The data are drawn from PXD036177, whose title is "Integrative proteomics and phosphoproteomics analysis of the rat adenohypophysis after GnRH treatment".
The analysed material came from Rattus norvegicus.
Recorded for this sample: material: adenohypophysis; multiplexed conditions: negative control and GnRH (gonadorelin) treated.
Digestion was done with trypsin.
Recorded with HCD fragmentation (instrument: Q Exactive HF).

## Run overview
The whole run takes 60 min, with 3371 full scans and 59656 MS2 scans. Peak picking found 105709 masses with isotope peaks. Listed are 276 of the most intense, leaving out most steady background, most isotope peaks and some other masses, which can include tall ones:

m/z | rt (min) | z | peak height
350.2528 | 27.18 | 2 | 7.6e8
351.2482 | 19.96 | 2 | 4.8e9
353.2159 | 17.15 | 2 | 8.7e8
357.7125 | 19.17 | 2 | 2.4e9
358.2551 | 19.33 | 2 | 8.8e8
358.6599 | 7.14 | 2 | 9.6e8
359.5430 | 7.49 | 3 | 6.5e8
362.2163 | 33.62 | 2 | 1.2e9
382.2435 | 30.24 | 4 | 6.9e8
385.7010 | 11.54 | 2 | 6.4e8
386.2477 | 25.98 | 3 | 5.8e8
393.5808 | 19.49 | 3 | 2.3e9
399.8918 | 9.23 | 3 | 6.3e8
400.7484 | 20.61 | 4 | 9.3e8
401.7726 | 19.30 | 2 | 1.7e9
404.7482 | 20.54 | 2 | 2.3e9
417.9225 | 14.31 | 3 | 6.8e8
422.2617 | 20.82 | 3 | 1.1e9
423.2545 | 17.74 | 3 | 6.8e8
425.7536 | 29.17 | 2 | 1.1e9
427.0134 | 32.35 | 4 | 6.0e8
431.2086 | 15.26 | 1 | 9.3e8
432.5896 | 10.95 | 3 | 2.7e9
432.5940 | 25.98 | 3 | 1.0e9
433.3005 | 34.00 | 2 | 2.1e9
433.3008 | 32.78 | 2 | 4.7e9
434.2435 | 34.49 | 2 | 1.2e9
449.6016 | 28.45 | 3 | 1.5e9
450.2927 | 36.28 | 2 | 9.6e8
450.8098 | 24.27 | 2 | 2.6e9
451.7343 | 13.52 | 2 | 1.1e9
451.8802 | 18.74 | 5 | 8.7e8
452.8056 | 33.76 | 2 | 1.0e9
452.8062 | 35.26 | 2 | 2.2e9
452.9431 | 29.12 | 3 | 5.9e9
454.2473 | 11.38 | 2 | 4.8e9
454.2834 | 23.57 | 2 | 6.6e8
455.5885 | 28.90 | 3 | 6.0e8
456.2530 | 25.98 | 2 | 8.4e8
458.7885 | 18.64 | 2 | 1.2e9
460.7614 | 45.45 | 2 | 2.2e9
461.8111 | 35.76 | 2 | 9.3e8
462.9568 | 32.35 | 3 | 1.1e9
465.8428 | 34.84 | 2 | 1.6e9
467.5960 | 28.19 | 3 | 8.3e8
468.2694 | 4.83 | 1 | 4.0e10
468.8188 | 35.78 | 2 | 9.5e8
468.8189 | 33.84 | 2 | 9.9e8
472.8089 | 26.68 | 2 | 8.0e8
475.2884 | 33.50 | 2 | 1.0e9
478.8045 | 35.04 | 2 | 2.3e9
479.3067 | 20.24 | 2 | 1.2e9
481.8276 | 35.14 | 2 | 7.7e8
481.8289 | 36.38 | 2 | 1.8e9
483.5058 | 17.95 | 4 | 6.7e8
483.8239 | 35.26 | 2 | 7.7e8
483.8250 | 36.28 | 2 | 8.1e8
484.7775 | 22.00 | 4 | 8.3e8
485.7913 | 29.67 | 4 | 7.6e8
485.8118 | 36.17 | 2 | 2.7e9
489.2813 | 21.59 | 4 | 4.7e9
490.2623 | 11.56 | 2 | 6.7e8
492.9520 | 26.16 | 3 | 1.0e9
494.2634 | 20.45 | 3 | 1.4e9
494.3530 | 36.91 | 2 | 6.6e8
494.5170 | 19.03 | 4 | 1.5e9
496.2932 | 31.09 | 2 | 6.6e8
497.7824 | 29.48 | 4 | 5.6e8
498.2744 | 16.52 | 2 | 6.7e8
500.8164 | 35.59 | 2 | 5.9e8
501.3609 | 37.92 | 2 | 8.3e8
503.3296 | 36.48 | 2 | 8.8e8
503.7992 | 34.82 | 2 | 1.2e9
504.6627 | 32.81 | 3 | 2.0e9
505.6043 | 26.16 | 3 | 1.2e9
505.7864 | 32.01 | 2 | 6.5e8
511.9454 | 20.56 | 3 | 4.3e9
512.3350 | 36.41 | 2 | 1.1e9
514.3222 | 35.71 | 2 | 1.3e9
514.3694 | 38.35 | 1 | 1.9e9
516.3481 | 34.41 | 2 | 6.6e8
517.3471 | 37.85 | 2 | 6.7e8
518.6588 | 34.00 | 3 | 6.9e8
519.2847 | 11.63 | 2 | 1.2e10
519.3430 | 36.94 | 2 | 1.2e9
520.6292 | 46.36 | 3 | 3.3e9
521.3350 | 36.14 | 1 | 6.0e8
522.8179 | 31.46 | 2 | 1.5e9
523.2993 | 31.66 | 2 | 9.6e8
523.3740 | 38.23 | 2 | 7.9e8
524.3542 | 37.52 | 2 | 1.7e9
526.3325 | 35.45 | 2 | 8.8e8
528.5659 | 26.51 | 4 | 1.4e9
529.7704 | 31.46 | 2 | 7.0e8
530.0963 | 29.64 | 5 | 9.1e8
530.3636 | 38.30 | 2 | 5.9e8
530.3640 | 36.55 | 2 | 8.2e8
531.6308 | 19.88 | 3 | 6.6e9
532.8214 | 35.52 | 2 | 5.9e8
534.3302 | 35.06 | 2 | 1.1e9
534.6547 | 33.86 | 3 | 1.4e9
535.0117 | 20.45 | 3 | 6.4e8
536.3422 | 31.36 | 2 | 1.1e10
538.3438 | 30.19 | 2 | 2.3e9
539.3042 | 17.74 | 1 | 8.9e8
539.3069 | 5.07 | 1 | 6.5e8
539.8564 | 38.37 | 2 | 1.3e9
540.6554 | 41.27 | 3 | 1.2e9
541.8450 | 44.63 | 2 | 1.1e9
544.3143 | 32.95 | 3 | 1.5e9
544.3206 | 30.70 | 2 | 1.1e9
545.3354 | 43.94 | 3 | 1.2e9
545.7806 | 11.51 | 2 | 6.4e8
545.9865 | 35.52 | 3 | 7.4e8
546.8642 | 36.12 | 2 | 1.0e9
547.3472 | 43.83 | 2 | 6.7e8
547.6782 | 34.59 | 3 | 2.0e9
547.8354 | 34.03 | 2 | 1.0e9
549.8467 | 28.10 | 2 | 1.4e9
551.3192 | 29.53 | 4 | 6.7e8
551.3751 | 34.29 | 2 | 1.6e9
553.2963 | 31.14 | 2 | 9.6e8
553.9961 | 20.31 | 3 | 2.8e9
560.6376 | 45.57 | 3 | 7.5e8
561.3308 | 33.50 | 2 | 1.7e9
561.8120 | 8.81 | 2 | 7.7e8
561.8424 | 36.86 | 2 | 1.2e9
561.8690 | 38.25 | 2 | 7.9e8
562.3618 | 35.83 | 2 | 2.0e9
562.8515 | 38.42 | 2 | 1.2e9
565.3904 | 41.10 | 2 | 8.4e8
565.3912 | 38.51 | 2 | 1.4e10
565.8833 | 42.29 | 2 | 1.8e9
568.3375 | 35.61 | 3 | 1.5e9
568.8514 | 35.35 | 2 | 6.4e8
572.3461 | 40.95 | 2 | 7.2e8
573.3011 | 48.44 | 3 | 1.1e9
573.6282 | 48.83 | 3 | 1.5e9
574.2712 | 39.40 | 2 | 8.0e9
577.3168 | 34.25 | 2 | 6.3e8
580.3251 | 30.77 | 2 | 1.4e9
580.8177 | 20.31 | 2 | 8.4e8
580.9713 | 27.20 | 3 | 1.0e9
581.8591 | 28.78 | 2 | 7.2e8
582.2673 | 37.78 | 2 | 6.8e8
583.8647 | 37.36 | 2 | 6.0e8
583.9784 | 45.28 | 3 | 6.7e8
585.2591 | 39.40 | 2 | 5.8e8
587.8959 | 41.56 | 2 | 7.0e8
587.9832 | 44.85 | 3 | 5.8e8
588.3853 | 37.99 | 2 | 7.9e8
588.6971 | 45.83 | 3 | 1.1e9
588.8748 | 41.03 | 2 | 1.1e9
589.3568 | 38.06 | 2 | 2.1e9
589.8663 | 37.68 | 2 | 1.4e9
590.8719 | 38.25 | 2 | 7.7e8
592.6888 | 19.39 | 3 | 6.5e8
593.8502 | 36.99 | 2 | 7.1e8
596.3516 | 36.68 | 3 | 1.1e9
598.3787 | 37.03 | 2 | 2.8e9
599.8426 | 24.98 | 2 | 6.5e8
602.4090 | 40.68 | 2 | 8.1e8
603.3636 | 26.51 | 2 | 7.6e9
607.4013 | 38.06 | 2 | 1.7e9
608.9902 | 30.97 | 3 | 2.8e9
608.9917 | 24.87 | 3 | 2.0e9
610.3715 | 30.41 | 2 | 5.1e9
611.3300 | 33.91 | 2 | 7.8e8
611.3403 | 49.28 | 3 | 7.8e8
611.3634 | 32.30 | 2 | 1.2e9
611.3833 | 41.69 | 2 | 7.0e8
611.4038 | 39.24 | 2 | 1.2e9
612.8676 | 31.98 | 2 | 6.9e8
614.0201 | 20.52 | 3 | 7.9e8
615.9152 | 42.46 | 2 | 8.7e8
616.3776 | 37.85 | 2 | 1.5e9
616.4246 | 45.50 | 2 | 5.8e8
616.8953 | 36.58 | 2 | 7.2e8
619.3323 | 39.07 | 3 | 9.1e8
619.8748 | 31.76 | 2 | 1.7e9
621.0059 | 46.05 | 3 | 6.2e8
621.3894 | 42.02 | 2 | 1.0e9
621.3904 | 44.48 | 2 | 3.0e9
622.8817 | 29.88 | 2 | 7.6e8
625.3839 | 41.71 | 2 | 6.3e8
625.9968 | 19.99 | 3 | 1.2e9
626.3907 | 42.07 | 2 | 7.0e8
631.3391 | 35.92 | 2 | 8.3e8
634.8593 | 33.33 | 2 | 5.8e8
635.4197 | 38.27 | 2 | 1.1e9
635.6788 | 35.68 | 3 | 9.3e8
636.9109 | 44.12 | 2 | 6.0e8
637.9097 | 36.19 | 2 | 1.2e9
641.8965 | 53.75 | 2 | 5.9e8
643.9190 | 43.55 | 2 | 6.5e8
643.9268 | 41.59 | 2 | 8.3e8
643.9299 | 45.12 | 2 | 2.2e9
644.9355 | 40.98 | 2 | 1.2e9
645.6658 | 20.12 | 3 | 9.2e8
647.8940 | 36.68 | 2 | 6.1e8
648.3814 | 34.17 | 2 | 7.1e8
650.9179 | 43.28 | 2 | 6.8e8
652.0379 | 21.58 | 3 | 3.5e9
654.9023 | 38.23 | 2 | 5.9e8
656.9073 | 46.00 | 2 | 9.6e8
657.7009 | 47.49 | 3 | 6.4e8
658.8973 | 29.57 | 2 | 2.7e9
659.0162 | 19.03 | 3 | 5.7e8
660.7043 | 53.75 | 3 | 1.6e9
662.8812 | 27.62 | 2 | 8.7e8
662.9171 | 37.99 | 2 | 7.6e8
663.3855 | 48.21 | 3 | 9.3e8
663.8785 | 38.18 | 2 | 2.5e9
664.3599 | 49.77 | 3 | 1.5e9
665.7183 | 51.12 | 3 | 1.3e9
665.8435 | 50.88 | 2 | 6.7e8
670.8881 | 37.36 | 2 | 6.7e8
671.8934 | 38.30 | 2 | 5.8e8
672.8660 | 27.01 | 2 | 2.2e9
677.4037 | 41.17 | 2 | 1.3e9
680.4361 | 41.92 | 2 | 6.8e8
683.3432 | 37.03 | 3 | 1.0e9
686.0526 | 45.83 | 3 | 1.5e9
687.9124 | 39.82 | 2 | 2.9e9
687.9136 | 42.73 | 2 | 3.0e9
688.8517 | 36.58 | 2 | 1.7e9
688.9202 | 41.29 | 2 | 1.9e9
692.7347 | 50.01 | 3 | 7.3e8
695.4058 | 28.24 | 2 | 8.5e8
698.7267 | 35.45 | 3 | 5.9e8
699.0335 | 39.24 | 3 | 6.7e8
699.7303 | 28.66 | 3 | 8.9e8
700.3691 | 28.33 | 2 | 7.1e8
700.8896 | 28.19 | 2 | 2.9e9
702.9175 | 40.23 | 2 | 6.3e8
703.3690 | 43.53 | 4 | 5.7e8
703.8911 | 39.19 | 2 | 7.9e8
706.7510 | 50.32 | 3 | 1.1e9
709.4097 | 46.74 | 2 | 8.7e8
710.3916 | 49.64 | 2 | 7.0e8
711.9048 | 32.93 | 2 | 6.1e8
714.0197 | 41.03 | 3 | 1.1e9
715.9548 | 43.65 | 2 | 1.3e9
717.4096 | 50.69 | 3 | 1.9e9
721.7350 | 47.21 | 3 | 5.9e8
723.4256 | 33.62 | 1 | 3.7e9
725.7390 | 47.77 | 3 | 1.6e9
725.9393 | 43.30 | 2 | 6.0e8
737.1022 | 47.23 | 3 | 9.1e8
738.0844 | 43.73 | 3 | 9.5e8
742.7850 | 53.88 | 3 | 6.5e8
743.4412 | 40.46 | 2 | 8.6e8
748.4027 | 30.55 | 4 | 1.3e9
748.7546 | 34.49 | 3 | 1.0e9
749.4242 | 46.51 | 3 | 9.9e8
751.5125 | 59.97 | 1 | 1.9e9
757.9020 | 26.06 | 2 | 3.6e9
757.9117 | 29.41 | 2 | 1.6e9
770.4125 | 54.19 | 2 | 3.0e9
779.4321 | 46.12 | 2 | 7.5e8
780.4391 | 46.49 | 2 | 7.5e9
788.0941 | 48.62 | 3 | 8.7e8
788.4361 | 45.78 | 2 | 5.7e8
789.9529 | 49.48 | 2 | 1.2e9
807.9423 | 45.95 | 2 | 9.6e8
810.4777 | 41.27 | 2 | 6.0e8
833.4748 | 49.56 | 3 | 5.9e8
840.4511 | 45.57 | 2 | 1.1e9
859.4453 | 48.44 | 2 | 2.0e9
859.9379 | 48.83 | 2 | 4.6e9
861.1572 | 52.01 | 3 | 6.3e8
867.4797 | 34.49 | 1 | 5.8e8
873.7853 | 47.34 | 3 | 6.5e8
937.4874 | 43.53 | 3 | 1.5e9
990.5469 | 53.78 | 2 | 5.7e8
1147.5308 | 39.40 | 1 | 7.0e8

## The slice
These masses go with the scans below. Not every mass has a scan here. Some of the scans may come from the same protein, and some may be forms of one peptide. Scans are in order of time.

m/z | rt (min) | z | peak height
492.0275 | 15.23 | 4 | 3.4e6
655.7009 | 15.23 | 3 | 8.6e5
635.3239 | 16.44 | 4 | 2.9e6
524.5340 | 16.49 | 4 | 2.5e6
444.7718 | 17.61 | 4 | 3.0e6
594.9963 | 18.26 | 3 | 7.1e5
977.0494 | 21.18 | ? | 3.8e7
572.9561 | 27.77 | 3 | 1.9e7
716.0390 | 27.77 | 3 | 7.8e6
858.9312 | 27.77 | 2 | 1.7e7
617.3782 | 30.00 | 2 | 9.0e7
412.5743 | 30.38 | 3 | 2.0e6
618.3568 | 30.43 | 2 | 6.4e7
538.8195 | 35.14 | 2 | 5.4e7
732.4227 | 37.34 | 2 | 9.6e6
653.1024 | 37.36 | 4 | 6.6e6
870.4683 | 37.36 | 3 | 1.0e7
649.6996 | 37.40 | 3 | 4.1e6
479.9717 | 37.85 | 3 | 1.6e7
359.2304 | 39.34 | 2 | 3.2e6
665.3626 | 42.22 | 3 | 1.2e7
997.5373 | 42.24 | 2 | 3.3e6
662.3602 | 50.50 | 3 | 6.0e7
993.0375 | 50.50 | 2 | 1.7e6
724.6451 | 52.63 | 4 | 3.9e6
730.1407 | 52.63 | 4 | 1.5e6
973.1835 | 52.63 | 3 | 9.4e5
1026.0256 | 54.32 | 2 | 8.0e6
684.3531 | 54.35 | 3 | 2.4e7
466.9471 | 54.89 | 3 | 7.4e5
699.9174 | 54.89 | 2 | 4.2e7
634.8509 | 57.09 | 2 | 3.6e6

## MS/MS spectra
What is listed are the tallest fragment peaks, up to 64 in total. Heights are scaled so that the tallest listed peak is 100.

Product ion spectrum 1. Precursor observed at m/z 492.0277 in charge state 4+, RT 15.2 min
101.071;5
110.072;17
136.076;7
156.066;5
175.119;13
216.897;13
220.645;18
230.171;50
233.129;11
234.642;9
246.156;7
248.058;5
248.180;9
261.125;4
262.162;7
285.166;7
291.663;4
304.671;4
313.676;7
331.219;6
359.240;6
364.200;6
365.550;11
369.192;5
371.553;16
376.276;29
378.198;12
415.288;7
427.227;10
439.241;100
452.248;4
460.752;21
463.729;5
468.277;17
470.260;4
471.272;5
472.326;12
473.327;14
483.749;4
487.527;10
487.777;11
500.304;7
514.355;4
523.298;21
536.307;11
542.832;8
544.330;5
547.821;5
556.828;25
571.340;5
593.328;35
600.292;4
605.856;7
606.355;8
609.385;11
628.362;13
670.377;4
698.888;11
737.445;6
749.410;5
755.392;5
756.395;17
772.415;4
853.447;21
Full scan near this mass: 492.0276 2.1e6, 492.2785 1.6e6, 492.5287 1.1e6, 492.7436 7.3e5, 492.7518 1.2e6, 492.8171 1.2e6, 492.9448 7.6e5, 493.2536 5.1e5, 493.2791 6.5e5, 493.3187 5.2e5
Candidates:
* [TMT6plex]-THTGEK[TMT6plex]PYGC[Carbamidomethyl]K[TMT6plex] (very high)
Protein: Zinc finger protein 619 like 1 (Zfp619l1, A0A8I5Y542)
Fragment matches:
- y(1), 376.28
- y(2), 536.31
- y(3), 593.33
- y(4), 756.40
- y(5), 853.45
- y(5)^2, 427.23
- y(6)^2, 605.86
- y(7)^2, 670.38
- y(8)^2, 698.89
- y(9)^2, 749.41
- b(1), 331.22
- b(2), 468.28
- b(2)^2, 234.64
- b(3)^2, 285.17
- b(4)^2, 313.68
- b(5), 755.39
- b(5)^2, 378.20
- b(6)^2, 556.83
- b(6)^3, 371.55
- b(4)-H2O^2, 304.67
- b(5)-H2O^2, 369.19
- b(6)-H2O^2, 547.82
- precursor-H2O^4, 487.53
- PY-CO internal, 233.13
- PY internal, 261.13
- GEK[TMT6plex] internal, 544.33
- immonium H, 110.07
- immonium Y, 136.08
- intact tag, 230.17
- precursor-H2O^4 M+1, 487.78
- y(6)^2 M+1, 606.36
Probably mixed in: [TMT6plex]-AAQAGPTQPGPPR (3+), giving y(1) 175.12, b(3) 500.30, y(5) 523.30, b(4) 571.34, b(5) 628.36

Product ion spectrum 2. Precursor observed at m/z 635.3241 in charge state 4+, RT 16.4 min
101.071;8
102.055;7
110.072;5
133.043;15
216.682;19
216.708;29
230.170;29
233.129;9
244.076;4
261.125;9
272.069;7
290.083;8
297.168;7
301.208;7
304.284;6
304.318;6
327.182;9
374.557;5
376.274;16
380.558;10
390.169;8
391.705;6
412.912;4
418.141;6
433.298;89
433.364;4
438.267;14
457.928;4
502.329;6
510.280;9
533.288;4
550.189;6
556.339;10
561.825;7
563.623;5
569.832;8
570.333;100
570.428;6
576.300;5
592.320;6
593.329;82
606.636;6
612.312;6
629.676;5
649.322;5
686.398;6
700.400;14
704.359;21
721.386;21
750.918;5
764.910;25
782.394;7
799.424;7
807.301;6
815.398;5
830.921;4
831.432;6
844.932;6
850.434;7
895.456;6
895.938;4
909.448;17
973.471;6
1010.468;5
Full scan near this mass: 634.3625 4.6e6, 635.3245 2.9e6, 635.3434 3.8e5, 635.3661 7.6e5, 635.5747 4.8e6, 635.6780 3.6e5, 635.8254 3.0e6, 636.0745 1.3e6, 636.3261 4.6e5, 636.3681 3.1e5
Candidates:
* [TMT6plex]-AHTNEK[TMT6plex]PYEC[Carbamidomethyl]EQC[Carbamidomethyl]GK[TMT6plex] (very high)
Protein: Zinc finger protein 619 like 1 (Zfp619l1, A0A8I5Y542)
Fragment matches:
- y(1), 376.27
- y(2), 433.30
- y(3), 593.33
- y(3)^2, 297.17
- y(4), 721.39
- y(5), 850.43
- y(6), 1010.47
- b(1), 301.21
- b(2), 438.27
- b(4)^2, 327.18
- b(5), 782.39
- b(5)^2, 391.71
- b(6)^2, 570.33
- b(6)^3, 380.56
- b(7)^3, 412.91
- b(8)^2, 700.40
- b(9)^2, 764.91
- b(9)^3, 510.28
- b(10)^2, 844.93
- b(10)^3, 563.62
- b(11)^2, 909.45
- b(11)^3, 606.64
- b(12)^2, 973.47
- b(12)^3, 649.32
- y(3)-NH3, 576.30
- y(4)-NH3, 704.36
- b(6)-NH3^2, 561.83
- PY-CO internal, 233.13
- PY internal, 261.13
- EC[Carbamidomethyl]-H2O internal, 272.07
- EC[Carbamidomethyl] internal, 290.08
- PYE internal, 390.17
- C[Carbamidomethyl]EQ internal, 418.14
- PYEC[Carbamidomethyl]EQ internal, 807.30
- immonium Q, 101.07
- immonium E, 102.06
- immonium H, 110.07
- immonium C(cam), 133.04
- intact tag, 230.17

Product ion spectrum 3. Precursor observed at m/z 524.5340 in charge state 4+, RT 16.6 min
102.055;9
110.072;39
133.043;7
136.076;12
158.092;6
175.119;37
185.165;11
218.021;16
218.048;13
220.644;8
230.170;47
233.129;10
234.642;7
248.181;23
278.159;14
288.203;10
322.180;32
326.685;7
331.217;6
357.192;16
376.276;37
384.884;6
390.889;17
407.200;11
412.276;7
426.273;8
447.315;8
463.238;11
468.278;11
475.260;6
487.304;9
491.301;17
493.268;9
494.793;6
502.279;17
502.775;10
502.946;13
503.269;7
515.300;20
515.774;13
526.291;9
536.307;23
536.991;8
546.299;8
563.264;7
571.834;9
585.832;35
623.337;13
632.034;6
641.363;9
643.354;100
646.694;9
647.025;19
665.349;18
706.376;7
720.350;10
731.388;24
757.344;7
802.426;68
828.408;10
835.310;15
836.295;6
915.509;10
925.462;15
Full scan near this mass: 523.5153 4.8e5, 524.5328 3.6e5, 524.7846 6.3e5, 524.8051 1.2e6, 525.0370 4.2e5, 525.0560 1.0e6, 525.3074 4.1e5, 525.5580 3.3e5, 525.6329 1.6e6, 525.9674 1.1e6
Candidates:
* [TMT6plex]-THSEEK[TMT6plex]PYEC[Carbamidomethyl]K[TMT6plex] (very high)
Protein: Zinc finger protein 619 like 1 (Zfp619l1, A0A8I5Y542)
Fragment matches:
- y(1), 376.28
- y(2), 536.31
- y(3), 665.35
- y(4), 828.41
- y(5), 925.46
- y(5)^2, 463.24
- y(7)^2, 706.38
- b(1), 331.22
- b(2), 468.28
- b(2)^2, 234.64
- b(3)^2, 278.16
- b(5)^2, 407.20
- b(6)^2, 585.83
- b(6)^3, 390.89
- immonium E, 102.06
- immonium H, 110.07
- immonium C(cam), 133.04
- immonium Y, 136.08
- intact tag, 230.17

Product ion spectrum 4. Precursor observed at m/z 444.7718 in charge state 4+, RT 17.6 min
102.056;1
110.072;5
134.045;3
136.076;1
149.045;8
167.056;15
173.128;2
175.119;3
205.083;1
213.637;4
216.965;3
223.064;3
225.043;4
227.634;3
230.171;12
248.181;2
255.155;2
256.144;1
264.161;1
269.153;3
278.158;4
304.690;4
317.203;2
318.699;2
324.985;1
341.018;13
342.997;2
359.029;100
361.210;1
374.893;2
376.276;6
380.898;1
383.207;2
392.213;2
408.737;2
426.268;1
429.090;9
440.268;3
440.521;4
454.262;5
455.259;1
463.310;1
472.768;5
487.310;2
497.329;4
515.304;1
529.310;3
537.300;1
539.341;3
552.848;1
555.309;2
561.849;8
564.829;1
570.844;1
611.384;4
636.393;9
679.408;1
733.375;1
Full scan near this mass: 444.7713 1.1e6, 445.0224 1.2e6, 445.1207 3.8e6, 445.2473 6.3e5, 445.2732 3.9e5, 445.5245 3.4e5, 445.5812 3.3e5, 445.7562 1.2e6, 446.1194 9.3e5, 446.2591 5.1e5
Candidates:
* [TMT6plex]-SHTVEK[TMT6plex]PYK[TMT6plex] (very high)
Protein: Zinc finger protein 619 like 1 (Zfp619l1, A0A8I5Y542)
Fragment matches:
- y(1), 376.28
- y(2), 539.34
- y(3), 636.39
- y(3)^2, 318.70
- y(4)^2, 497.33
- y(5)^2, 561.85
- y(6)^2, 611.38
- b(1), 317.20
- b(2), 454.26
- b(2)^2, 227.63
- b(3), 555.31
- b(3)^2, 278.16
- b(5)^2, 392.21
- b(6)^2, 570.84
- b(6)^3, 380.90
- y(5)-H2O^2, 552.85
- b(3)-H2O, 537.30
- b(3)-H2O^2, 269.15
- b(5)-H2O^2, 383.21
- a(2), 426.27
- precursor-H2O^4, 440.27
- immonium E, 102.06
- immonium H, 110.07
- immonium Y, 136.08
- intact tag, 230.17
- precursor-H2O^4 M+1, 440.52

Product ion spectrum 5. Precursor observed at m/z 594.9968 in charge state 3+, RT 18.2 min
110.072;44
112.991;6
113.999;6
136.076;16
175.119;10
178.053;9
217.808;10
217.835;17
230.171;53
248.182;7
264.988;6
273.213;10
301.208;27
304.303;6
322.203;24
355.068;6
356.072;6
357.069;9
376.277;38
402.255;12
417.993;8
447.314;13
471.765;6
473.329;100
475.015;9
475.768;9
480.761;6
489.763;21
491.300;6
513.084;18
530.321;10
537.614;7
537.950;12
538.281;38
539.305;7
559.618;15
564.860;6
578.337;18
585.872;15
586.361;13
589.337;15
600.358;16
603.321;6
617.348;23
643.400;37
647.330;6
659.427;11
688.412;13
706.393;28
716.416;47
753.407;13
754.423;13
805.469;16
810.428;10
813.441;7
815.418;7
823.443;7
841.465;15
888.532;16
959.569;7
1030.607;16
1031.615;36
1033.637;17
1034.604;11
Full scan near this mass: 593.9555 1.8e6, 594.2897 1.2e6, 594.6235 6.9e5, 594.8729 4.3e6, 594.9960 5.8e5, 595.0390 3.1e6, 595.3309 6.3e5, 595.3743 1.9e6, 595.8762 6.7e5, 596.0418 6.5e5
Candidates:
* [TMT6plex]-ELQPGSHVQSDK[TMT6plex] (very high)
Protein: Choline dehydrogenase, mitochondrial (Chdh, Q6UPE0)
Fragment matches:
- y(1), 376.28
- y(2), 491.30
- y(3), 578.34
- y(4), 706.39
- y(5), 805.47
- y(6)^2, 471.77
- b(3), 600.36
- b(5), 754.42
- b(6), 841.47
- b(7)^2, 489.76
- b(8)^2, 539.31
- b(9)^2, 603.32
- y(10)-H2O^2, 647.33
- b(6)-H2O, 823.44
- b(7)-H2O^2, 480.76
- immonium H, 110.07
- intact tag, 230.17
Probably mixed in: [TMT6plex]-ATQSVPK[TMT6plex] (2+), giving b(2) 402.26, y(2) 473.33, b(4) 617.35, y(4) 659.43, b(5) 716.42, y(6) 888.53

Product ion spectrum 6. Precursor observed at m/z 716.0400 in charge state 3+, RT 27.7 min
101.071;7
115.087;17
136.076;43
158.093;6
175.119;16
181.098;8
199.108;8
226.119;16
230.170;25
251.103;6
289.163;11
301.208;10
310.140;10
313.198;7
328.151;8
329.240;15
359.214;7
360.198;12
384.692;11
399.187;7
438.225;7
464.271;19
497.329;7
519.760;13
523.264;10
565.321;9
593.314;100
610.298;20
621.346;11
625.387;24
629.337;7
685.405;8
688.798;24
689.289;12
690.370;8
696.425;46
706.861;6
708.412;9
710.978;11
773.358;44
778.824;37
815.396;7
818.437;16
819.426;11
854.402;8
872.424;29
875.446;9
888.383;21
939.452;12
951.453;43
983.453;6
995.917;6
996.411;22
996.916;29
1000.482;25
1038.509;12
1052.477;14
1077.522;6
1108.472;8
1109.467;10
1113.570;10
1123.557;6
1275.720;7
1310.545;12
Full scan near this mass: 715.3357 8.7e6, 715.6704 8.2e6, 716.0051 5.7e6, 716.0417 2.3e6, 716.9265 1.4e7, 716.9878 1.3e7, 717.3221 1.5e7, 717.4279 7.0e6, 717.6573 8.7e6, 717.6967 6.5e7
Candidates:
* [TMT6plex]-VPAQAPTEATPTYETGQR (very high)
Protein: Tuberin (Tsc2, P49816)
Fragment matches:
- y(1), 175.12
- y(3), 360.20
- y(7), 854.40
- y(8), 951.45
- b(1), 329.24
- b(3), 497.33
- b(4), 625.39
- b(5), 696.43
- y(1)-NH3, 158.09
- PTE-H2O internal, 310.14
- PTE internal, 328.15
- APTE internal, 399.19
- immonium Q, 101.07
- immonium Y, 136.08
- intact tag, 230.17

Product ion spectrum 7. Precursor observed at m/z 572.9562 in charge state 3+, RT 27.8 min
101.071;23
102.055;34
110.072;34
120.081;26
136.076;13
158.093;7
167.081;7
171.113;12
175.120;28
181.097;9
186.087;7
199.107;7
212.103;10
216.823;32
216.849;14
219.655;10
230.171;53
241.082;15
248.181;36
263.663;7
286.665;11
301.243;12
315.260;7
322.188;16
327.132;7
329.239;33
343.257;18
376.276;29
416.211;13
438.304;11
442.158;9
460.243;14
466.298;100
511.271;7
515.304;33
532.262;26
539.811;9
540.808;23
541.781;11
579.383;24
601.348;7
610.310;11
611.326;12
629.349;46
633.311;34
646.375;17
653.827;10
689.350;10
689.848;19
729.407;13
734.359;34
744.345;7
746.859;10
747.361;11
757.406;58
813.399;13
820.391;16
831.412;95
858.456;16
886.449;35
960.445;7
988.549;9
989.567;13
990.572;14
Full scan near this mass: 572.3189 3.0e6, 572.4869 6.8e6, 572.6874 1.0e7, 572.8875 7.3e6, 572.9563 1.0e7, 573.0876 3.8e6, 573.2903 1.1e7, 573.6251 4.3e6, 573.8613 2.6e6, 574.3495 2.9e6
Candidates:
* [TMT6plex]-IGDGGQEPTTGNWR (very high)
Protein: Dynamin-1-like protein (Dnm1l, O35303)
Fragment matches:
- y(1), 175.12
- y(4), 532.26
- y(5), 633.31
- y(6), 734.36
- y(7), 831.41
- y(7)^2, 416.21
- y(8), 960.45
- b(1), 343.26
- b(3), 515.30
- b(5), 629.35
- b(6), 757.41
- b(7), 886.45
- y(1)-NH3, 158.09
- y(7)-H2O, 813.40
- a(1), 315.26
- a(5), 601.35
- a(6), 729.41
- a(7), 858.46
- immonium Q, 101.07
- immonium E, 102.06
- intact tag, 230.17

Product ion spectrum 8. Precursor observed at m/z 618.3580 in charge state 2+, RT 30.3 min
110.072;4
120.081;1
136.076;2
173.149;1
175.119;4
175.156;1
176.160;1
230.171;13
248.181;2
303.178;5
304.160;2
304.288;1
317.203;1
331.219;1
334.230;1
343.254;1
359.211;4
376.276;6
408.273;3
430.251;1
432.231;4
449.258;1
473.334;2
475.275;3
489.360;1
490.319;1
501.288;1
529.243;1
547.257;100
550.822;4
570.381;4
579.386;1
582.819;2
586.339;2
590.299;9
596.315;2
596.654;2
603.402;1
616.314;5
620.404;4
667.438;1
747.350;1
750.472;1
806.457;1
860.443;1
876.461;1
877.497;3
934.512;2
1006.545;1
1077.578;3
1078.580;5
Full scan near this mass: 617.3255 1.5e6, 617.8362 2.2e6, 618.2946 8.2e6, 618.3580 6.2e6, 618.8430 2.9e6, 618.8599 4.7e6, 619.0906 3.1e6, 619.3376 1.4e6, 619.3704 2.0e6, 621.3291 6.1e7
Candidates:
* [TMT6plex]-EAADMLK[TMT6plex] (high)
Protein: Dynamin-1-like protein (Dnm1l, O35303)
Fragment matches:
- y(1), 376.28
- y(2), 489.36
- y(3), 620.40
- y(5), 806.46
- y(6), 877.50
- b(1), 359.21
- b(2), 430.25
- b(3), 501.29
- b(4), 616.31
- b(5), 747.35
- b(6), 860.44
- a(1), 331.22
- intact tag, 230.17

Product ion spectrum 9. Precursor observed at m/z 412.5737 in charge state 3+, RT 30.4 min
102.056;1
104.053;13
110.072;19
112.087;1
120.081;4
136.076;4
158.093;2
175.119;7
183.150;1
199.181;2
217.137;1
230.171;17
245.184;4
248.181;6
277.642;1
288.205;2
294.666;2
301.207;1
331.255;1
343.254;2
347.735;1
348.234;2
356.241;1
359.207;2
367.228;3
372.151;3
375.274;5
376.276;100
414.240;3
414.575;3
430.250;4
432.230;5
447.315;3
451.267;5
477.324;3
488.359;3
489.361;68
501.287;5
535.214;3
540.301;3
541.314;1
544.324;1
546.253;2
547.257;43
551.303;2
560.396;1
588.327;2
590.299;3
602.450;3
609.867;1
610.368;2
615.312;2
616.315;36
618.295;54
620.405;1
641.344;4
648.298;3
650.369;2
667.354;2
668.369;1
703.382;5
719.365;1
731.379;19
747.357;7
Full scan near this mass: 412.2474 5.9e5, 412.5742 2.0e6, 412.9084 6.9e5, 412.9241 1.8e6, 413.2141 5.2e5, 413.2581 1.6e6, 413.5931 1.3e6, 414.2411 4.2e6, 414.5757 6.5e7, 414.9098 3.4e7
The same neutral mass as scan 8, at another charge and at about the same time. The peaks in common include that scan's b(2), b(3), b(4), b(5), y(1), y(2) and y(3).
Candidates:
* [TMT6plex]-EAADMLK[TMT6plex] (very high)
Protein: Dynamin-1-like protein (Dnm1l, O35303)
Fragment matches:
- y(1), 376.28
- y(2), 489.36
- y(2)^2, 245.18
- y(3), 620.41
- b(2), 430.25
- b(3), 501.29
- b(4), 616.32
- b(5), 747.36
- a(5), 719.37
- immonium E, 102.06
- immonium M, 104.05
- intact tag, 230.17

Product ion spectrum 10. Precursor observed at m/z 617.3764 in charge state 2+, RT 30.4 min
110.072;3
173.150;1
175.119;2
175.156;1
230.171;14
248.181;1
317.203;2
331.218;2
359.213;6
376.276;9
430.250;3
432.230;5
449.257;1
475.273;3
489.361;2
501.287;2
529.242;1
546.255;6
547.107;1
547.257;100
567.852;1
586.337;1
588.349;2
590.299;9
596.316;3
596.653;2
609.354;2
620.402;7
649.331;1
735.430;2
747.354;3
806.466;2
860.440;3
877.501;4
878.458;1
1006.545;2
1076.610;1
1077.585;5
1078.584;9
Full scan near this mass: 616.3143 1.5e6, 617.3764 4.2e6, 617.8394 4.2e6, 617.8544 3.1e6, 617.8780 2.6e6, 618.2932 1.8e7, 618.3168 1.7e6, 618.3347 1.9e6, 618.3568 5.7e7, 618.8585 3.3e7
Candidates:
* [TMT6plex]-SDVVLDK[TMT6plex] (low)
* [TMT6plex]-EAEVSLK[TMT6plex] (very low)
Protein: Eukaryotic translation initiation factor 4 gamma, 3 (Eif4g3, A0A8I6A378), if the peptide is right
Fragment matches (top candidate):
- y(1), 376.28
- b(1), 317.20
- b(2), 432.23
- intact tag, 230.17
Probably mixed in: [TMT6plex]-EAADMLK[TMT6plex] (2+), giving b(2) 430.25, y(2) 489.36, b(3) 501.29, y(3) 620.40, y(4) 735.43, b(5) 747.35, y(5) 806.47, b(6) 860.44, y(6) 877.50

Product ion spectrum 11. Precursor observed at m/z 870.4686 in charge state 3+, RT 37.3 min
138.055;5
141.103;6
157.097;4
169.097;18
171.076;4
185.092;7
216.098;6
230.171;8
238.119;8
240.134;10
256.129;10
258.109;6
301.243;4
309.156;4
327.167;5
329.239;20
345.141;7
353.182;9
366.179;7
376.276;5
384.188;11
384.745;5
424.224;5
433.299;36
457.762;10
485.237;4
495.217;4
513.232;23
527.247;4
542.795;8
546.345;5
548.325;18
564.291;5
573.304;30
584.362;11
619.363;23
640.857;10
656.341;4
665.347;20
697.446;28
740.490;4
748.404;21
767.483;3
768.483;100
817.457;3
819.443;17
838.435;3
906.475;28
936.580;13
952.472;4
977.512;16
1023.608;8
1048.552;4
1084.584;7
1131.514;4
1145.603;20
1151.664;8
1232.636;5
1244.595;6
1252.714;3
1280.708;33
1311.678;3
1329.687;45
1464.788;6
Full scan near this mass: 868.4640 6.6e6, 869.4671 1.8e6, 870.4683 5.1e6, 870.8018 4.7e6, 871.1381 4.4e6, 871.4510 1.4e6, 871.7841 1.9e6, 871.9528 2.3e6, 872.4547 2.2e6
Candidates:
* [TMT6plex]-VPSALAPASQEPSPAASAEADGK[TMT6plex] (very high)
Protein: Dynamin-1-like protein (Dnm1l, O35303)
Fragment matches:
- y(1), 376.28
- y(2), 433.30
- y(3), 548.33
- y(4), 619.36
- y(5), 748.40
- y(6), 819.44
- y(7), 906.48
- y(8), 977.51
- y(9), 1048.55
- y(10), 1145.60
- y(10)^2, 573.30
- y(11), 1232.64
- y(12), 1329.69
- y(12)^2, 665.35
- b(1), 329.24
- b(4), 584.36
- b(5), 697.45
- b(6), 768.48
- b(8), 936.58
- b(9), 1023.61
- b(10), 1151.66
- b(11), 1280.71
- b(13), 1464.79
- y(12)-H2O, 1311.68
- y(12)-H2O^2, 656.34
- a(1), 301.24
- a(6), 740.49
- a(11), 1252.71
- AP-CO internal, 141.10
- PS-CO internal, 157.10
- AP internal, 169.10
- PS internal, 185.09
- SQ internal, 216.10
- PSA-H2O internal, 238.12
- APA internal, 240.13
- PSA internal, 256.13
- QE internal, 258.11
- APAS internal, 327.17
- SQE internal, 345.14
- PSPA internal, 353.18
- PASQ internal, 384.19
- PASQE internal, 513.23
- PAASAE internal, 527.25
- intact tag, 230.17

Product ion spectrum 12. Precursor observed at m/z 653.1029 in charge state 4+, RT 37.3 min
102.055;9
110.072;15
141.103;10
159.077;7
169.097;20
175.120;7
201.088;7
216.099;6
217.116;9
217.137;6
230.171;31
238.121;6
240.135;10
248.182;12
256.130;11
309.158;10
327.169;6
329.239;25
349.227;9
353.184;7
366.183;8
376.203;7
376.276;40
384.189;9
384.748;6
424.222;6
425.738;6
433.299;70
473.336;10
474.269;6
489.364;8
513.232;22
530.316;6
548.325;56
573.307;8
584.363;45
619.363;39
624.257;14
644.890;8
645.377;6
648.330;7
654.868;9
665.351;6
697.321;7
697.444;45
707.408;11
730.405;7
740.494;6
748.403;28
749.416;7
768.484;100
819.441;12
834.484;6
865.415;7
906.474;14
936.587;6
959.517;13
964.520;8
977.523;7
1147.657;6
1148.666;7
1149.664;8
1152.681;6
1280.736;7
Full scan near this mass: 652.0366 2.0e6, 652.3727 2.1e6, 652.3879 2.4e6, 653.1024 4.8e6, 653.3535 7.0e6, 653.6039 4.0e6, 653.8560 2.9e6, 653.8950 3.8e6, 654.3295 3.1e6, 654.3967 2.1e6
Same neutral mass as scan 11, at another charge and at about the same time. The peaks in common include scan 11's y(3), y(4), y(5), y(6), y(7), y(8), y(10)^2 and y(12)^2.
Candidates:
* [TMT6plex]-VPSALAPASQEPSPAASAEADGK[TMT6plex] (very high)
Protein: Dynamin-1-like protein (Dnm1l, O35303)
Fragment matches:
- y(1), 376.28
- y(2), 433.30
- y(3), 548.33
- y(4), 619.36
- y(5), 748.40
- y(6), 819.44
- y(7), 906.47
- y(8), 977.52
- y(10)^2, 573.31
- y(12)^2, 665.35
- b(1), 329.24
- b(4), 584.36
- b(5), 697.44
- b(6), 768.48
- b(8), 936.59
- y(3)-H2O, 530.32
- y(5)-H2O, 730.41
- a(6), 740.49
- AP-CO internal, 141.10
- SA internal, 159.08
- AP internal, 169.10
- AE internal, 201.09
- SQ internal, 216.10
- PSA-H2O internal, 238.12
- APA internal, 240.14
- PSA internal, 256.13
- APAS internal, 327.17
- PSPA internal, 353.18
- PASQ internal, 384.19
- PSPAA internal, 424.22
- PASQE internal, 513.23
- immonium E, 102.06
- intact tag, 230.17

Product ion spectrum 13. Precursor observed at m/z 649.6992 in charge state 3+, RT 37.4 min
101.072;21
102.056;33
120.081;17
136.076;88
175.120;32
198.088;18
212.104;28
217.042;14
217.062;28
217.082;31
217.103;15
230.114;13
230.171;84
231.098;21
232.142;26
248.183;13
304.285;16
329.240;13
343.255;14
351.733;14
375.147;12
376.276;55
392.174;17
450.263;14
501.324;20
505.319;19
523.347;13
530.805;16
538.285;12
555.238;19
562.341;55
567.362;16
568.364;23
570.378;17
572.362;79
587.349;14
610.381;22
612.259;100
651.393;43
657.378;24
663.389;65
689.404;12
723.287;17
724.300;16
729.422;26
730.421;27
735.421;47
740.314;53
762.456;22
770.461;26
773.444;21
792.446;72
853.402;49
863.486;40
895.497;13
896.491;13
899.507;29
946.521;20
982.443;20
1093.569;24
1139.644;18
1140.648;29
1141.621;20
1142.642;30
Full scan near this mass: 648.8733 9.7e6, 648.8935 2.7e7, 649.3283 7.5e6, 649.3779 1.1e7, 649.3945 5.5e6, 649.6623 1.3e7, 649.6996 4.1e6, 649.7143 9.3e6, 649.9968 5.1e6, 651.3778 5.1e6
Candidates:
* [TMT6plex]-LQEGLEAGSAVTGEK[TMT6plex] (very high)
Protein: Mediator of RNA polymerase II transcription subunit 24 (Med24, Q4V8B3)
Fragment matches:
- y(1), 376.28
- y(2), 505.32
- y(3), 562.34
- y(4), 663.39
- y(5), 762.46
- b(1), 343.26
- b(4), 657.38
- b(5), 770.46
- b(6), 899.51
- a(3), 572.36
- immonium Q, 101.07
- immonium E, 102.06
- intact tag, 230.17
Probably mixed in: [TMT6plex]-LASAYGATELQGYC[Carbamidomethyl]GR (3+), giving y(1) 175.12, y(2) 232.14, y(3) 392.17, b(3) 501.32, y(4) 555.24, y(5) 612.26, b(5) 735.42, y(6) 740.31, b(6) 792.45, y(7) 853.40, b(7) 863.49, y(8) 982.44, b(9) 1093.57

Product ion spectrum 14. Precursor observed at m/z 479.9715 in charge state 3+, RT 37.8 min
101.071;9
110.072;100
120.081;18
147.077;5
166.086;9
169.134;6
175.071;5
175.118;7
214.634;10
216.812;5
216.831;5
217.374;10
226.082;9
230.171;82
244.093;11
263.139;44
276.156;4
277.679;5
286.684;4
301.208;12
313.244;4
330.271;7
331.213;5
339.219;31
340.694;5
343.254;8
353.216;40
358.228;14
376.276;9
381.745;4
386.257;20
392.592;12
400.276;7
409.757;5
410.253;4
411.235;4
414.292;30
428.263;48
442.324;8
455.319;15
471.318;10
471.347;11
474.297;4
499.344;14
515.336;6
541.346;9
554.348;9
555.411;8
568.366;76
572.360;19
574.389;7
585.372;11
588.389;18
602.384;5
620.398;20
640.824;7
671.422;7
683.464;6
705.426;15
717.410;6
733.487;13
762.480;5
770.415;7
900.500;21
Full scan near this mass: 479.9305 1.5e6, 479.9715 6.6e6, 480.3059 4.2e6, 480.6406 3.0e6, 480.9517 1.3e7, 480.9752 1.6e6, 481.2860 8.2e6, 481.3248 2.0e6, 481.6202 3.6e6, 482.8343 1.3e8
Candidates:
* [TMT6plex]-ALPGHLK[TMT6plex]PF (very high)
Protein: Glutathione S-transferase P (Gstp1, P04906)
Fragment matches:
- y(1), 166.09
- y(2), 263.14
- y(3), 620.40
- y(4), 733.49
- b(1), 301.21
- b(2), 414.29
- b(4), 568.37
- b(5), 705.43
- b(5)^2, 353.22
- b(6)^2, 409.76
- b(7)^2, 588.39
- y(3)-H2O, 602.38
- precursor-NH3^3, 474.30
- K[TMT6plex]P internal, 455.32
- LK[TMT6plex] internal, 471.35
- PGHLK[TMT6plex] internal, 762.48
- immonium H, 110.07
- immonium F, 120.08
- intact tag, 230.17

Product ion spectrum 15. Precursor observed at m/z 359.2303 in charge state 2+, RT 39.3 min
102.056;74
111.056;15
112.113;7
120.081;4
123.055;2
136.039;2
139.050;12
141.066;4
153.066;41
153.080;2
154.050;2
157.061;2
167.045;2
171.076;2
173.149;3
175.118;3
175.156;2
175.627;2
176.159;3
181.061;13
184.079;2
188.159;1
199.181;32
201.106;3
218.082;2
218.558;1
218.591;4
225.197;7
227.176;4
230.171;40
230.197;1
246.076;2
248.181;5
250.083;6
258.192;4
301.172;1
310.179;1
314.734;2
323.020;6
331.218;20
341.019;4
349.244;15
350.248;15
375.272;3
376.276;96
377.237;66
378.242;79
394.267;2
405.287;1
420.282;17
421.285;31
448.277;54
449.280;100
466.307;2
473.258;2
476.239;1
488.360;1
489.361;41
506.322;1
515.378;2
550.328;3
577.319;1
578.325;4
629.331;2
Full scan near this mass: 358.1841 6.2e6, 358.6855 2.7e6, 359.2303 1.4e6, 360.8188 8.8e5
Candidates: unidentified

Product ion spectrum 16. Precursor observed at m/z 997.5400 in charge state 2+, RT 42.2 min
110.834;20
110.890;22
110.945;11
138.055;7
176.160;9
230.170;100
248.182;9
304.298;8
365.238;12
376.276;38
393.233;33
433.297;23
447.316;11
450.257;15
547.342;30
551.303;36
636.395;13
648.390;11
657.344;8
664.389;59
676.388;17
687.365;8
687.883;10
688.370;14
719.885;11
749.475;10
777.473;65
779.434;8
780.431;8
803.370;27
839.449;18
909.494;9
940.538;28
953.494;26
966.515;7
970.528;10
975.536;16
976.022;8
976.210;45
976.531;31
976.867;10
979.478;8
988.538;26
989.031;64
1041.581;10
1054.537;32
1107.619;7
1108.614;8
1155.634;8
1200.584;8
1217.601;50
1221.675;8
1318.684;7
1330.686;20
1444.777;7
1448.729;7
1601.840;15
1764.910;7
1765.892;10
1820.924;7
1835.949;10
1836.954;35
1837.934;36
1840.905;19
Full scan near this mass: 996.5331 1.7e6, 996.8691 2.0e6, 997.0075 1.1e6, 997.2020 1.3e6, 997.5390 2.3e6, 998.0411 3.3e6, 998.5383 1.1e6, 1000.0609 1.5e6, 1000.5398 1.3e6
Candidates:
* [TMT6plex]-YGTLIYTNYENGK[TMT6plex] (very high)
Protein: Glutathione S-transferase P (Gstp1, P04906)
Fragment matches:
- y(1), 376.28
- y(2), 433.30
- y(3), 547.34
- y(4), 676.39
- y(5), 839.45
- y(6), 953.49
- y(7), 1054.54
- y(8), 1217.60
- y(9), 1330.69
- y(12), 1601.84
- b(1), 393.23
- b(2), 450.26
- b(3), 551.30
- b(4), 664.39
- b(5), 777.47
- b(6), 940.54
- b(7), 1041.58
- b(8), 1155.63
- b(9), 1318.68
- y(8)-NH3, 1200.58
- a(1), 365.24
- a(4), 636.40
- a(5), 749.48
- precursor-H2O^2, 988.54
- precursor-NH3^2, 989.03
- intact tag, 230.17

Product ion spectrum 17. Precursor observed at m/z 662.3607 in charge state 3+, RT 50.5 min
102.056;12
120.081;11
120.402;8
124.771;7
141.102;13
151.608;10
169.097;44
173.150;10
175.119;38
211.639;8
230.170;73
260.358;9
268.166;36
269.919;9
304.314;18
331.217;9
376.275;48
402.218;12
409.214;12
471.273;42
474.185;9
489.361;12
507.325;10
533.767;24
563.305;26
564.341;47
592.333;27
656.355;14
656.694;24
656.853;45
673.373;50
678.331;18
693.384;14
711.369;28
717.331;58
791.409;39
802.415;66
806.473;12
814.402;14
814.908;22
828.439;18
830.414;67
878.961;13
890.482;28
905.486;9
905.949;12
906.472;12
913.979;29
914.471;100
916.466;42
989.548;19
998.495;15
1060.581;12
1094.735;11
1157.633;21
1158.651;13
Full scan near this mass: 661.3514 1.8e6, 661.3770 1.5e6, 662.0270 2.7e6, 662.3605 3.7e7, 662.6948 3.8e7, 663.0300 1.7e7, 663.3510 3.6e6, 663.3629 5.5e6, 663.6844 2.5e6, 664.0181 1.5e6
Candidates:
* [TMT6plex]-TLNDELEIIEGMK[TMT6plex] plus a sodium ion in place of a proton (+21.982 Da), site not determined (high)
Protein: 60 kDa heat shock protein, mitochondrial (Hspd1, P63039)
Fragment matches:
- y(1), 376.28
- y(2), 507.33
- y(3), 564.34
- y(5), 828.44
- y(6)^2, 471.27
- y(8)^2, 592.33
- y(9)^2, 656.85
- b(1), 331.22
- b(4), 673.37
- b(5), 802.42
- b(8), 1157.63
- precursor-H2O^3, 656.36
- precursor-NH3^3, 656.69
- immonium E, 102.06
- intact tag, 230.17

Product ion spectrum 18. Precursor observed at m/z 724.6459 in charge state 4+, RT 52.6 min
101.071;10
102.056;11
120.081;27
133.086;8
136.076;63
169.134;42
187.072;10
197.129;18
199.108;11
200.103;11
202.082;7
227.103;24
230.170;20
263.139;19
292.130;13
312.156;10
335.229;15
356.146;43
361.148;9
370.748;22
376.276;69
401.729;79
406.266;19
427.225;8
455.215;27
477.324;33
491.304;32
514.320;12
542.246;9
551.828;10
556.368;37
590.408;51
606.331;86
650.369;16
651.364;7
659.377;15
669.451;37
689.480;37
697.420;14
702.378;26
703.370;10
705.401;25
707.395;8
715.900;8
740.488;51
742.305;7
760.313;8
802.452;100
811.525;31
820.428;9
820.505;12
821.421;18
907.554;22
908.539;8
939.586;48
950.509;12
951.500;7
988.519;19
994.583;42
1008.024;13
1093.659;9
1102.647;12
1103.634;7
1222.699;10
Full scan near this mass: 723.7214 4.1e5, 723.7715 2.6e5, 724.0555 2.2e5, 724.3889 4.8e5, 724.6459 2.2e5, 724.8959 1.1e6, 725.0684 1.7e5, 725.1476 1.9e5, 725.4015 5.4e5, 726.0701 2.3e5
Candidates:
* [TMT6plex]-INVLAAQYQSLLNSYGEPVDDK[TMT6plex] (very high)
Protein: Dynamin-1-like protein (Dnm1l, O35303)
Fragment matches:
- y(1), 376.28
- y(2), 491.30
- y(3), 606.33
- y(4), 705.40
- y(5), 802.45
- y(5)^2, 401.73
- y(7), 988.52
- b(3), 556.37
- b(4), 669.45
- b(5), 740.49
- b(6), 811.53
- b(7), 939.59
- b(8), 1102.65
- PV-CO internal, 169.13
- GE internal, 187.07
- PV internal, 197.13
- EP-CO internal, 199.11
- AQ internal, 200.10
- NS internal, 202.08
- EP internal, 227.10
- QY internal, 292.13
- PVD internal, 312.16
- immonium Q, 101.07
- immonium E, 102.06
- immonium Y, 136.08
- intact tag, 230.17

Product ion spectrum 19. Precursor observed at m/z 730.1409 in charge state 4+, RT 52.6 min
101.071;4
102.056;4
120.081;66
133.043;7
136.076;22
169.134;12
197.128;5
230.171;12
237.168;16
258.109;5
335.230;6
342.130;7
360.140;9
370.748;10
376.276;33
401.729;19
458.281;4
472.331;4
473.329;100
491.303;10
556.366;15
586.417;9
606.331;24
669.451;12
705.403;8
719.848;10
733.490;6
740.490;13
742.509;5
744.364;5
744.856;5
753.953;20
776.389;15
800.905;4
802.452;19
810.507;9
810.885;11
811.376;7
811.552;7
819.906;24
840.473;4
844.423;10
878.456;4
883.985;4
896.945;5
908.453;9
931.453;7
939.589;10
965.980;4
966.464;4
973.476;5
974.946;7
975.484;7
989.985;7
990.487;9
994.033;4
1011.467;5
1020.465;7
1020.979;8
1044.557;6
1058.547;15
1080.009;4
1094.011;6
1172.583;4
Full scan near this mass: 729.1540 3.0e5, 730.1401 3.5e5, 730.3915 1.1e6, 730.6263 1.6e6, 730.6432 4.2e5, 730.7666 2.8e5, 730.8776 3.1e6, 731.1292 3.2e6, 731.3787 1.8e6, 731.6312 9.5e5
Relative to scan 18, this peptide measures about 21.98 Da heavier. Recurring here: that scan's b(5), b(7), y(1), y(2), y(3), y(4), y(5) and y(5)^2.
Candidates:
* [TMT6plex]-INVLAAQYQSLLNSYGEPVDDK[TMT6plex] with a sodium ion in place of a proton (+21.982 Da); the site is not settled (high)
Protein: Dynamin-1-like protein (Dnm1l, O35303)
Fragment matches:
- y(1), 376.28
- y(2), 491.30
- y(3), 606.33
- y(4), 705.40
- y(5), 802.45
- y(5)^2, 401.73
- y(11)^2, 744.36
- y(12)^2, 800.91
- y(13)^2, 844.42
- y(14)^2, 908.45
- y(15)^2, 989.99
- b(3), 556.37
- b(4), 669.45
- b(5), 740.49
- b(7), 939.59
- y(19)-H2O^2, 1172.58
- immonium Q, 101.07
- immonium Y, 136.08
- intact tag, 230.17
- y(15)^2 M+1, 990.49

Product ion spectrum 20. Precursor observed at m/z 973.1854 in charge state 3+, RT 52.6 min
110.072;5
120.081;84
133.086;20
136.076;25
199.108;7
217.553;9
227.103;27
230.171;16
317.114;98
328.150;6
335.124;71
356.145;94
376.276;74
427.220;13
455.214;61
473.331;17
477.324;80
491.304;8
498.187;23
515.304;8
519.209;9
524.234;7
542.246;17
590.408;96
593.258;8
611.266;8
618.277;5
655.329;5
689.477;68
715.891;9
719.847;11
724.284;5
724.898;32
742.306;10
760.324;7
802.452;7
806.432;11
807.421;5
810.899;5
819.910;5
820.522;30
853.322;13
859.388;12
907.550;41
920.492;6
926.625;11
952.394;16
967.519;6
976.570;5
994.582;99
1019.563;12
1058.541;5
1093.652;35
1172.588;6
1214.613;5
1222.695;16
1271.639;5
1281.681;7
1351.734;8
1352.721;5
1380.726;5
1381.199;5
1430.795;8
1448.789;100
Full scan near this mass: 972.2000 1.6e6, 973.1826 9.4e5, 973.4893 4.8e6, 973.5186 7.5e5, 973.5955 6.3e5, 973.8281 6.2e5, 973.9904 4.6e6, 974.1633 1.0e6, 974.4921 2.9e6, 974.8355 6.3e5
Candidates:
* [TMT6plex]-INVLAAQYQSLLNSYGEPVDDK[TMT6plex], carrying a sodium ion in place of a proton (+21.982 Da) at an undetermined site (very low)
* [TMT6plex]-M[Oxidation]DK[TMT6plex]TAGSVRGGDEVYLLC[Carbamidomethyl]DK[TMT6plex] (very low)
Protein: Dynamin-1-like protein (Dnm1l, O35303), if the peptide is right
Fragment matches (top candidate):
- y(1), 376.28
- y(2), 491.30
- y(5), 802.45
- b(11), 1430.80
- y(19)-H2O^2, 1172.59
- precursor-NH3^3, 967.52
- immonium Y, 136.08
- intact tag, 230.17

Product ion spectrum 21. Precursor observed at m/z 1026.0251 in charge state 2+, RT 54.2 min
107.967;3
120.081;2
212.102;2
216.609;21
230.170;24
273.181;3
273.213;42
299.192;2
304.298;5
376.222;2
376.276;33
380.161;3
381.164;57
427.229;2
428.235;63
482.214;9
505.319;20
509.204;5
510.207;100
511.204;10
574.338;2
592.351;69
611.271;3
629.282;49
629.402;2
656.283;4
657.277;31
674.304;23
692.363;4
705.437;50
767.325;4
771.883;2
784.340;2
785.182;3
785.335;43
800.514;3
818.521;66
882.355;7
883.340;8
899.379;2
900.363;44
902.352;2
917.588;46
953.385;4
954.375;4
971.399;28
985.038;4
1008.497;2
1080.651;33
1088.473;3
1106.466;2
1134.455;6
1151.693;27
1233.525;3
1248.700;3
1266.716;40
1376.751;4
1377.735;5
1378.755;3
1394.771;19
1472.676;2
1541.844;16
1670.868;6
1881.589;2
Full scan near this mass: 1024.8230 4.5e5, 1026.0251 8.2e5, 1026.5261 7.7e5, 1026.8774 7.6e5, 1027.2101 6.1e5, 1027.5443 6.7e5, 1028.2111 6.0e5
Candidates:
* [TMT6plex]-C[Trioxidation]EFQDAYVLLSEK[TMT6plex] (high)
Protein: 60 kDa heat shock protein, mitochondrial (Hspd1, P63039)
Fragment matches:
- y(1), 376.28
- y(2), 505.32
- y(3), 592.35
- y(4), 705.44
- y(5), 818.52
- y(6), 917.59
- y(7), 1080.65
- y(8), 1151.69
- y(9), 1266.72
- y(10), 1394.77
- y(11), 1541.84
- b(1), 381.16
- b(2), 510.21
- b(3), 657.28
- b(4), 785.34
- b(5), 900.36
- b(6), 971.40
- b(7), 1134.46
- b(8), 1233.53
- y(3)-H2O, 574.34
- y(5)-H2O, 800.51
- y(9)-H2O, 1248.70
- b(4)-H2O, 767.33
- b(5)-H2O, 882.36
- b(5)-NH3, 883.34
- b(6)-H2O, 953.39
- b(6)-NH3, 954.38
- a(2), 482.21
- a(3), 629.28
- a(7), 1106.47
- YVL internal, 376.22
- immonium F, 120.08
- intact tag, 230.17

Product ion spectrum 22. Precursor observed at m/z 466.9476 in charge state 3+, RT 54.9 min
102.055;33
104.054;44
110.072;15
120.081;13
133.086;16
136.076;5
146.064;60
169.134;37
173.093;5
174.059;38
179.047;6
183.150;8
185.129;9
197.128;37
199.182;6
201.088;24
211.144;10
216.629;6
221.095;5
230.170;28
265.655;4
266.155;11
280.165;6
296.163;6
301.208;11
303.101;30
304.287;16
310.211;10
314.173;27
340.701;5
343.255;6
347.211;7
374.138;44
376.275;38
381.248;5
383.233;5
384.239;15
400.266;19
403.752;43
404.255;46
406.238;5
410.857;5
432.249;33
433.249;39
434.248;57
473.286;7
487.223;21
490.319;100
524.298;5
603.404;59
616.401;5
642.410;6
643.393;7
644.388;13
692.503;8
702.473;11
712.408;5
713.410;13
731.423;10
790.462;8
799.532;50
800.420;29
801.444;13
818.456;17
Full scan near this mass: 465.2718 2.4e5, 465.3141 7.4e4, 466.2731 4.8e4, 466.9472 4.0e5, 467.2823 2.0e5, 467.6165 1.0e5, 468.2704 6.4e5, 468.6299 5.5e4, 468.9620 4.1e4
Candidates:
* [Acetyl]-MEALIPVINK[TMT6plex] (very high)
Protein: Dynamin-1-like protein (Dnm1l, O35303)
Fragment matches:
- y(1), 376.28
- y(2), 490.32
- y(3), 603.40
- y(4), 702.47
- y(5), 799.53
- y(5)^2, 400.27
- b(1), 174.06
- b(2), 303.10
- b(3), 374.14
- b(4), 487.22
- a(1), 146.06
- PV-CO internal, 169.13
- EA-CO internal, 173.09
- IP-CO internal, 183.15
- AL internal, 185.13
- PV internal, 197.13
- EA internal, 201.09
- IP internal, 211.14
- EAL-H2O internal, 296.16
- IPV internal, 310.21
- EAL internal, 314.17
- immonium E, 102.06
- immonium M, 104.05
- intact tag, 230.17

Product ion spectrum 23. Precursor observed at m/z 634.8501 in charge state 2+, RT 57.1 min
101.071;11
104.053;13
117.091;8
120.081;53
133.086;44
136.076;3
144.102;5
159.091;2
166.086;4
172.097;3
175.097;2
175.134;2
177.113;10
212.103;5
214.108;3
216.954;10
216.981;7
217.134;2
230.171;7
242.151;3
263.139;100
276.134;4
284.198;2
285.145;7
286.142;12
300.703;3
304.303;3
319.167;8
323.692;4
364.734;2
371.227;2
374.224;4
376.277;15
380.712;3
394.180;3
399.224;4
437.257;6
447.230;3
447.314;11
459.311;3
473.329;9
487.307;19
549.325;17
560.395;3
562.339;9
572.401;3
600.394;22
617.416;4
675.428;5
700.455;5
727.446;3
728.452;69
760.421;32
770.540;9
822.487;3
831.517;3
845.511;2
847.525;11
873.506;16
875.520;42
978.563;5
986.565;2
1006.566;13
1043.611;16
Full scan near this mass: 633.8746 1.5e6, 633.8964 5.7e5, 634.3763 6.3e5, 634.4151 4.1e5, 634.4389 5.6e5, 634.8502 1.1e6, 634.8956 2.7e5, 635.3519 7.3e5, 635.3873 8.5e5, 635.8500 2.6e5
Candidates:
* [TMT6plex]-GSILQFMPF (very high)
Protein: Mediator of RNA polymerase II transcription subunit 24 (Med24, Q4V8B3)
Fragment matches:
- y(1), 166.09
- y(2), 263.14
- y(3), 394.18
- b(2), 374.22
- b(3), 487.31
- b(4), 600.39
- b(5), 728.45
- b(6), 875.52
- b(7), 1006.57
- a(3), 459.31
- a(4), 572.40
- a(5), 700.46
- a(6), 847.53
- a(7), 978.56
- LQ internal, 242.15
- QF internal, 276.13
- immonium Q, 101.07
- immonium M, 104.05
- immonium F, 120.08
- intact tag, 230.17

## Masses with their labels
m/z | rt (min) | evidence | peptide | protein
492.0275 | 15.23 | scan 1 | [TMT6plex]-THTGEK[TMT6plex]PYGC[Carbamidomethyl]K[TMT6plex] | Zfp619l1
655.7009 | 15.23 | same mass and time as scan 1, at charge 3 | [TMT6plex]-THTGEK[TMT6plex]PYGC[Carbamidomethyl]K[TMT6plex] | Zfp619l1
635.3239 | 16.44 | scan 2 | [TMT6plex]-AHTNEK[TMT6plex]PYEC[Carbamidomethyl]EQC[Carbamidomethyl]GK[TMT6plex] | Zfp619l1
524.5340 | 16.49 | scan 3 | [TMT6plex]-THSEEK[TMT6plex]PYEC[Carbamidomethyl]K[TMT6plex] | Zfp619l1
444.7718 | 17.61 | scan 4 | [TMT6plex]-SHTVEK[TMT6plex]PYK[TMT6plex] | Zfp619l1
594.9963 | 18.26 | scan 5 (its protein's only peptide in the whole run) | [TMT6plex]-ELQPGSHVQSDK[TMT6plex] | Chdh (rests on one peptide)
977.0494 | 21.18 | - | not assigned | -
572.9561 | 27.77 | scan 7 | [TMT6plex]-IGDGGQEPTTGNWR | Dnm1l
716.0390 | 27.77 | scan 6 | [TMT6plex]-VPAQAPTEATPTYETGQR | Tsc2
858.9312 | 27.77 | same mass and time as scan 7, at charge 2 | [TMT6plex]-IGDGGQEPTTGNWR | Dnm1l
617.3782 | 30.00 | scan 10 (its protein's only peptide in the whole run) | [TMT6plex]-SDVVLDK[TMT6plex] (uncertain) | Eif4g3, if the peptide is right (rests on one peptide)
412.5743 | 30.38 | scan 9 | [TMT6plex]-EAADMLK[TMT6plex] | Dnm1l
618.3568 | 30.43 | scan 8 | [TMT6plex]-EAADMLK[TMT6plex] | Dnm1l
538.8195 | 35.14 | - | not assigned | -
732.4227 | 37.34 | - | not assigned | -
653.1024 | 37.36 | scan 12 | [TMT6plex]-VPSALAPASQEPSPAASAEADGK[TMT6plex] | Dnm1l
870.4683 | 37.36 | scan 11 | [TMT6plex]-VPSALAPASQEPSPAASAEADGK[TMT6plex] | Dnm1l
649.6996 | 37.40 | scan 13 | [TMT6plex]-LQEGLEAGSAVTGEK[TMT6plex] | Med24
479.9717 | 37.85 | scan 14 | [TMT6plex]-ALPGHLK[TMT6plex]PF | Gstp1
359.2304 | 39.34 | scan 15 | not assigned | -
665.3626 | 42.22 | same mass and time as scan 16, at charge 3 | [TMT6plex]-YGTLIYTNYENGK[TMT6plex] | Gstp1
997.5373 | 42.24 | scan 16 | [TMT6plex]-YGTLIYTNYENGK[TMT6plex] | Gstp1
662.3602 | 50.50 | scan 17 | [TMT6plex]-TLNDELEIIEGMK[TMT6plex], carrying a sodium ion in place of a proton (+21.982 Da) at an undetermined site | Hspd1
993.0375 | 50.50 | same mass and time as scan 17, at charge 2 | [TMT6plex]-TLNDELEIIEGMK[TMT6plex], carrying a sodium ion in place of a proton (+21.982 Da) at an undetermined site | Hspd1
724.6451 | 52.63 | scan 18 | [TMT6plex]-INVLAAQYQSLLNSYGEPVDDK[TMT6plex] | Dnm1l
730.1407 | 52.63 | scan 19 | [TMT6plex]-INVLAAQYQSLLNSYGEPVDDK[TMT6plex] plus a sodium ion in place of a proton (+21.982 Da), site not determined | Dnm1l
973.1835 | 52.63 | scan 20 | [TMT6plex]-INVLAAQYQSLLNSYGEPVDDK[TMT6plex] + a sodium ion in place of a proton (+21.982 Da) (site open) (only a guess) | Dnm1l, if the peptide is right
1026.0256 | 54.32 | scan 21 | [TMT6plex]-C[Trioxidation]EFQDAYVLLSEK[TMT6plex] | Hspd1
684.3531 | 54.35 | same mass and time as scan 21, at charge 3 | [TMT6plex]-C[Trioxidation]EFQDAYVLLSEK[TMT6plex] | Hspd1
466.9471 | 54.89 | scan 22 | [Acetyl]-MEALIPVINK[TMT6plex] | Dnm1l
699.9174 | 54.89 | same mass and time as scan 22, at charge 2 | [Acetyl]-MEALIPVINK[TMT6plex] | Dnm1l
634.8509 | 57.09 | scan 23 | [TMT6plex]-GSILQFMPF | Med24

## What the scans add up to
- Scans 1, 2, 3 and 4: 4 peptides of Zinc finger protein 619 like 1 (Zfp619l1, A0A8I5Y542). These scans cover residues 496-504, 556-570, 778-788 and 806-816 of its 897 residues.
- Scans 7, 8, 9, 11, 12, 18, 19 and 22: 5 peptides of Dynamin-1-like protein (Dnm1l, O35303). These scans cover residues 1-10, 321-342, 549-571, 596-609 and 731-737 of its 755 residues. Scan 20 may belong here too.
- Scans 13 and 23: 2 peptides of Mediator of RNA polymerase II transcription subunit 24 (Med24, Q4V8B3). These scans cover residues 142-156 and 939-947 of its 987 residues.
- Scans 14 and 16: 2 peptides of Glutathione S-transferase P (Gstp1, P04906). These scans cover residues 104-116 and 122-130 of its 210 residues.
- Scans 17 and 21: 2 peptides of 60 kDa heat shock protein, mitochondrial (Hspd1, P63039). These scans cover residues 206-218 and 237-249 of its 573 residues.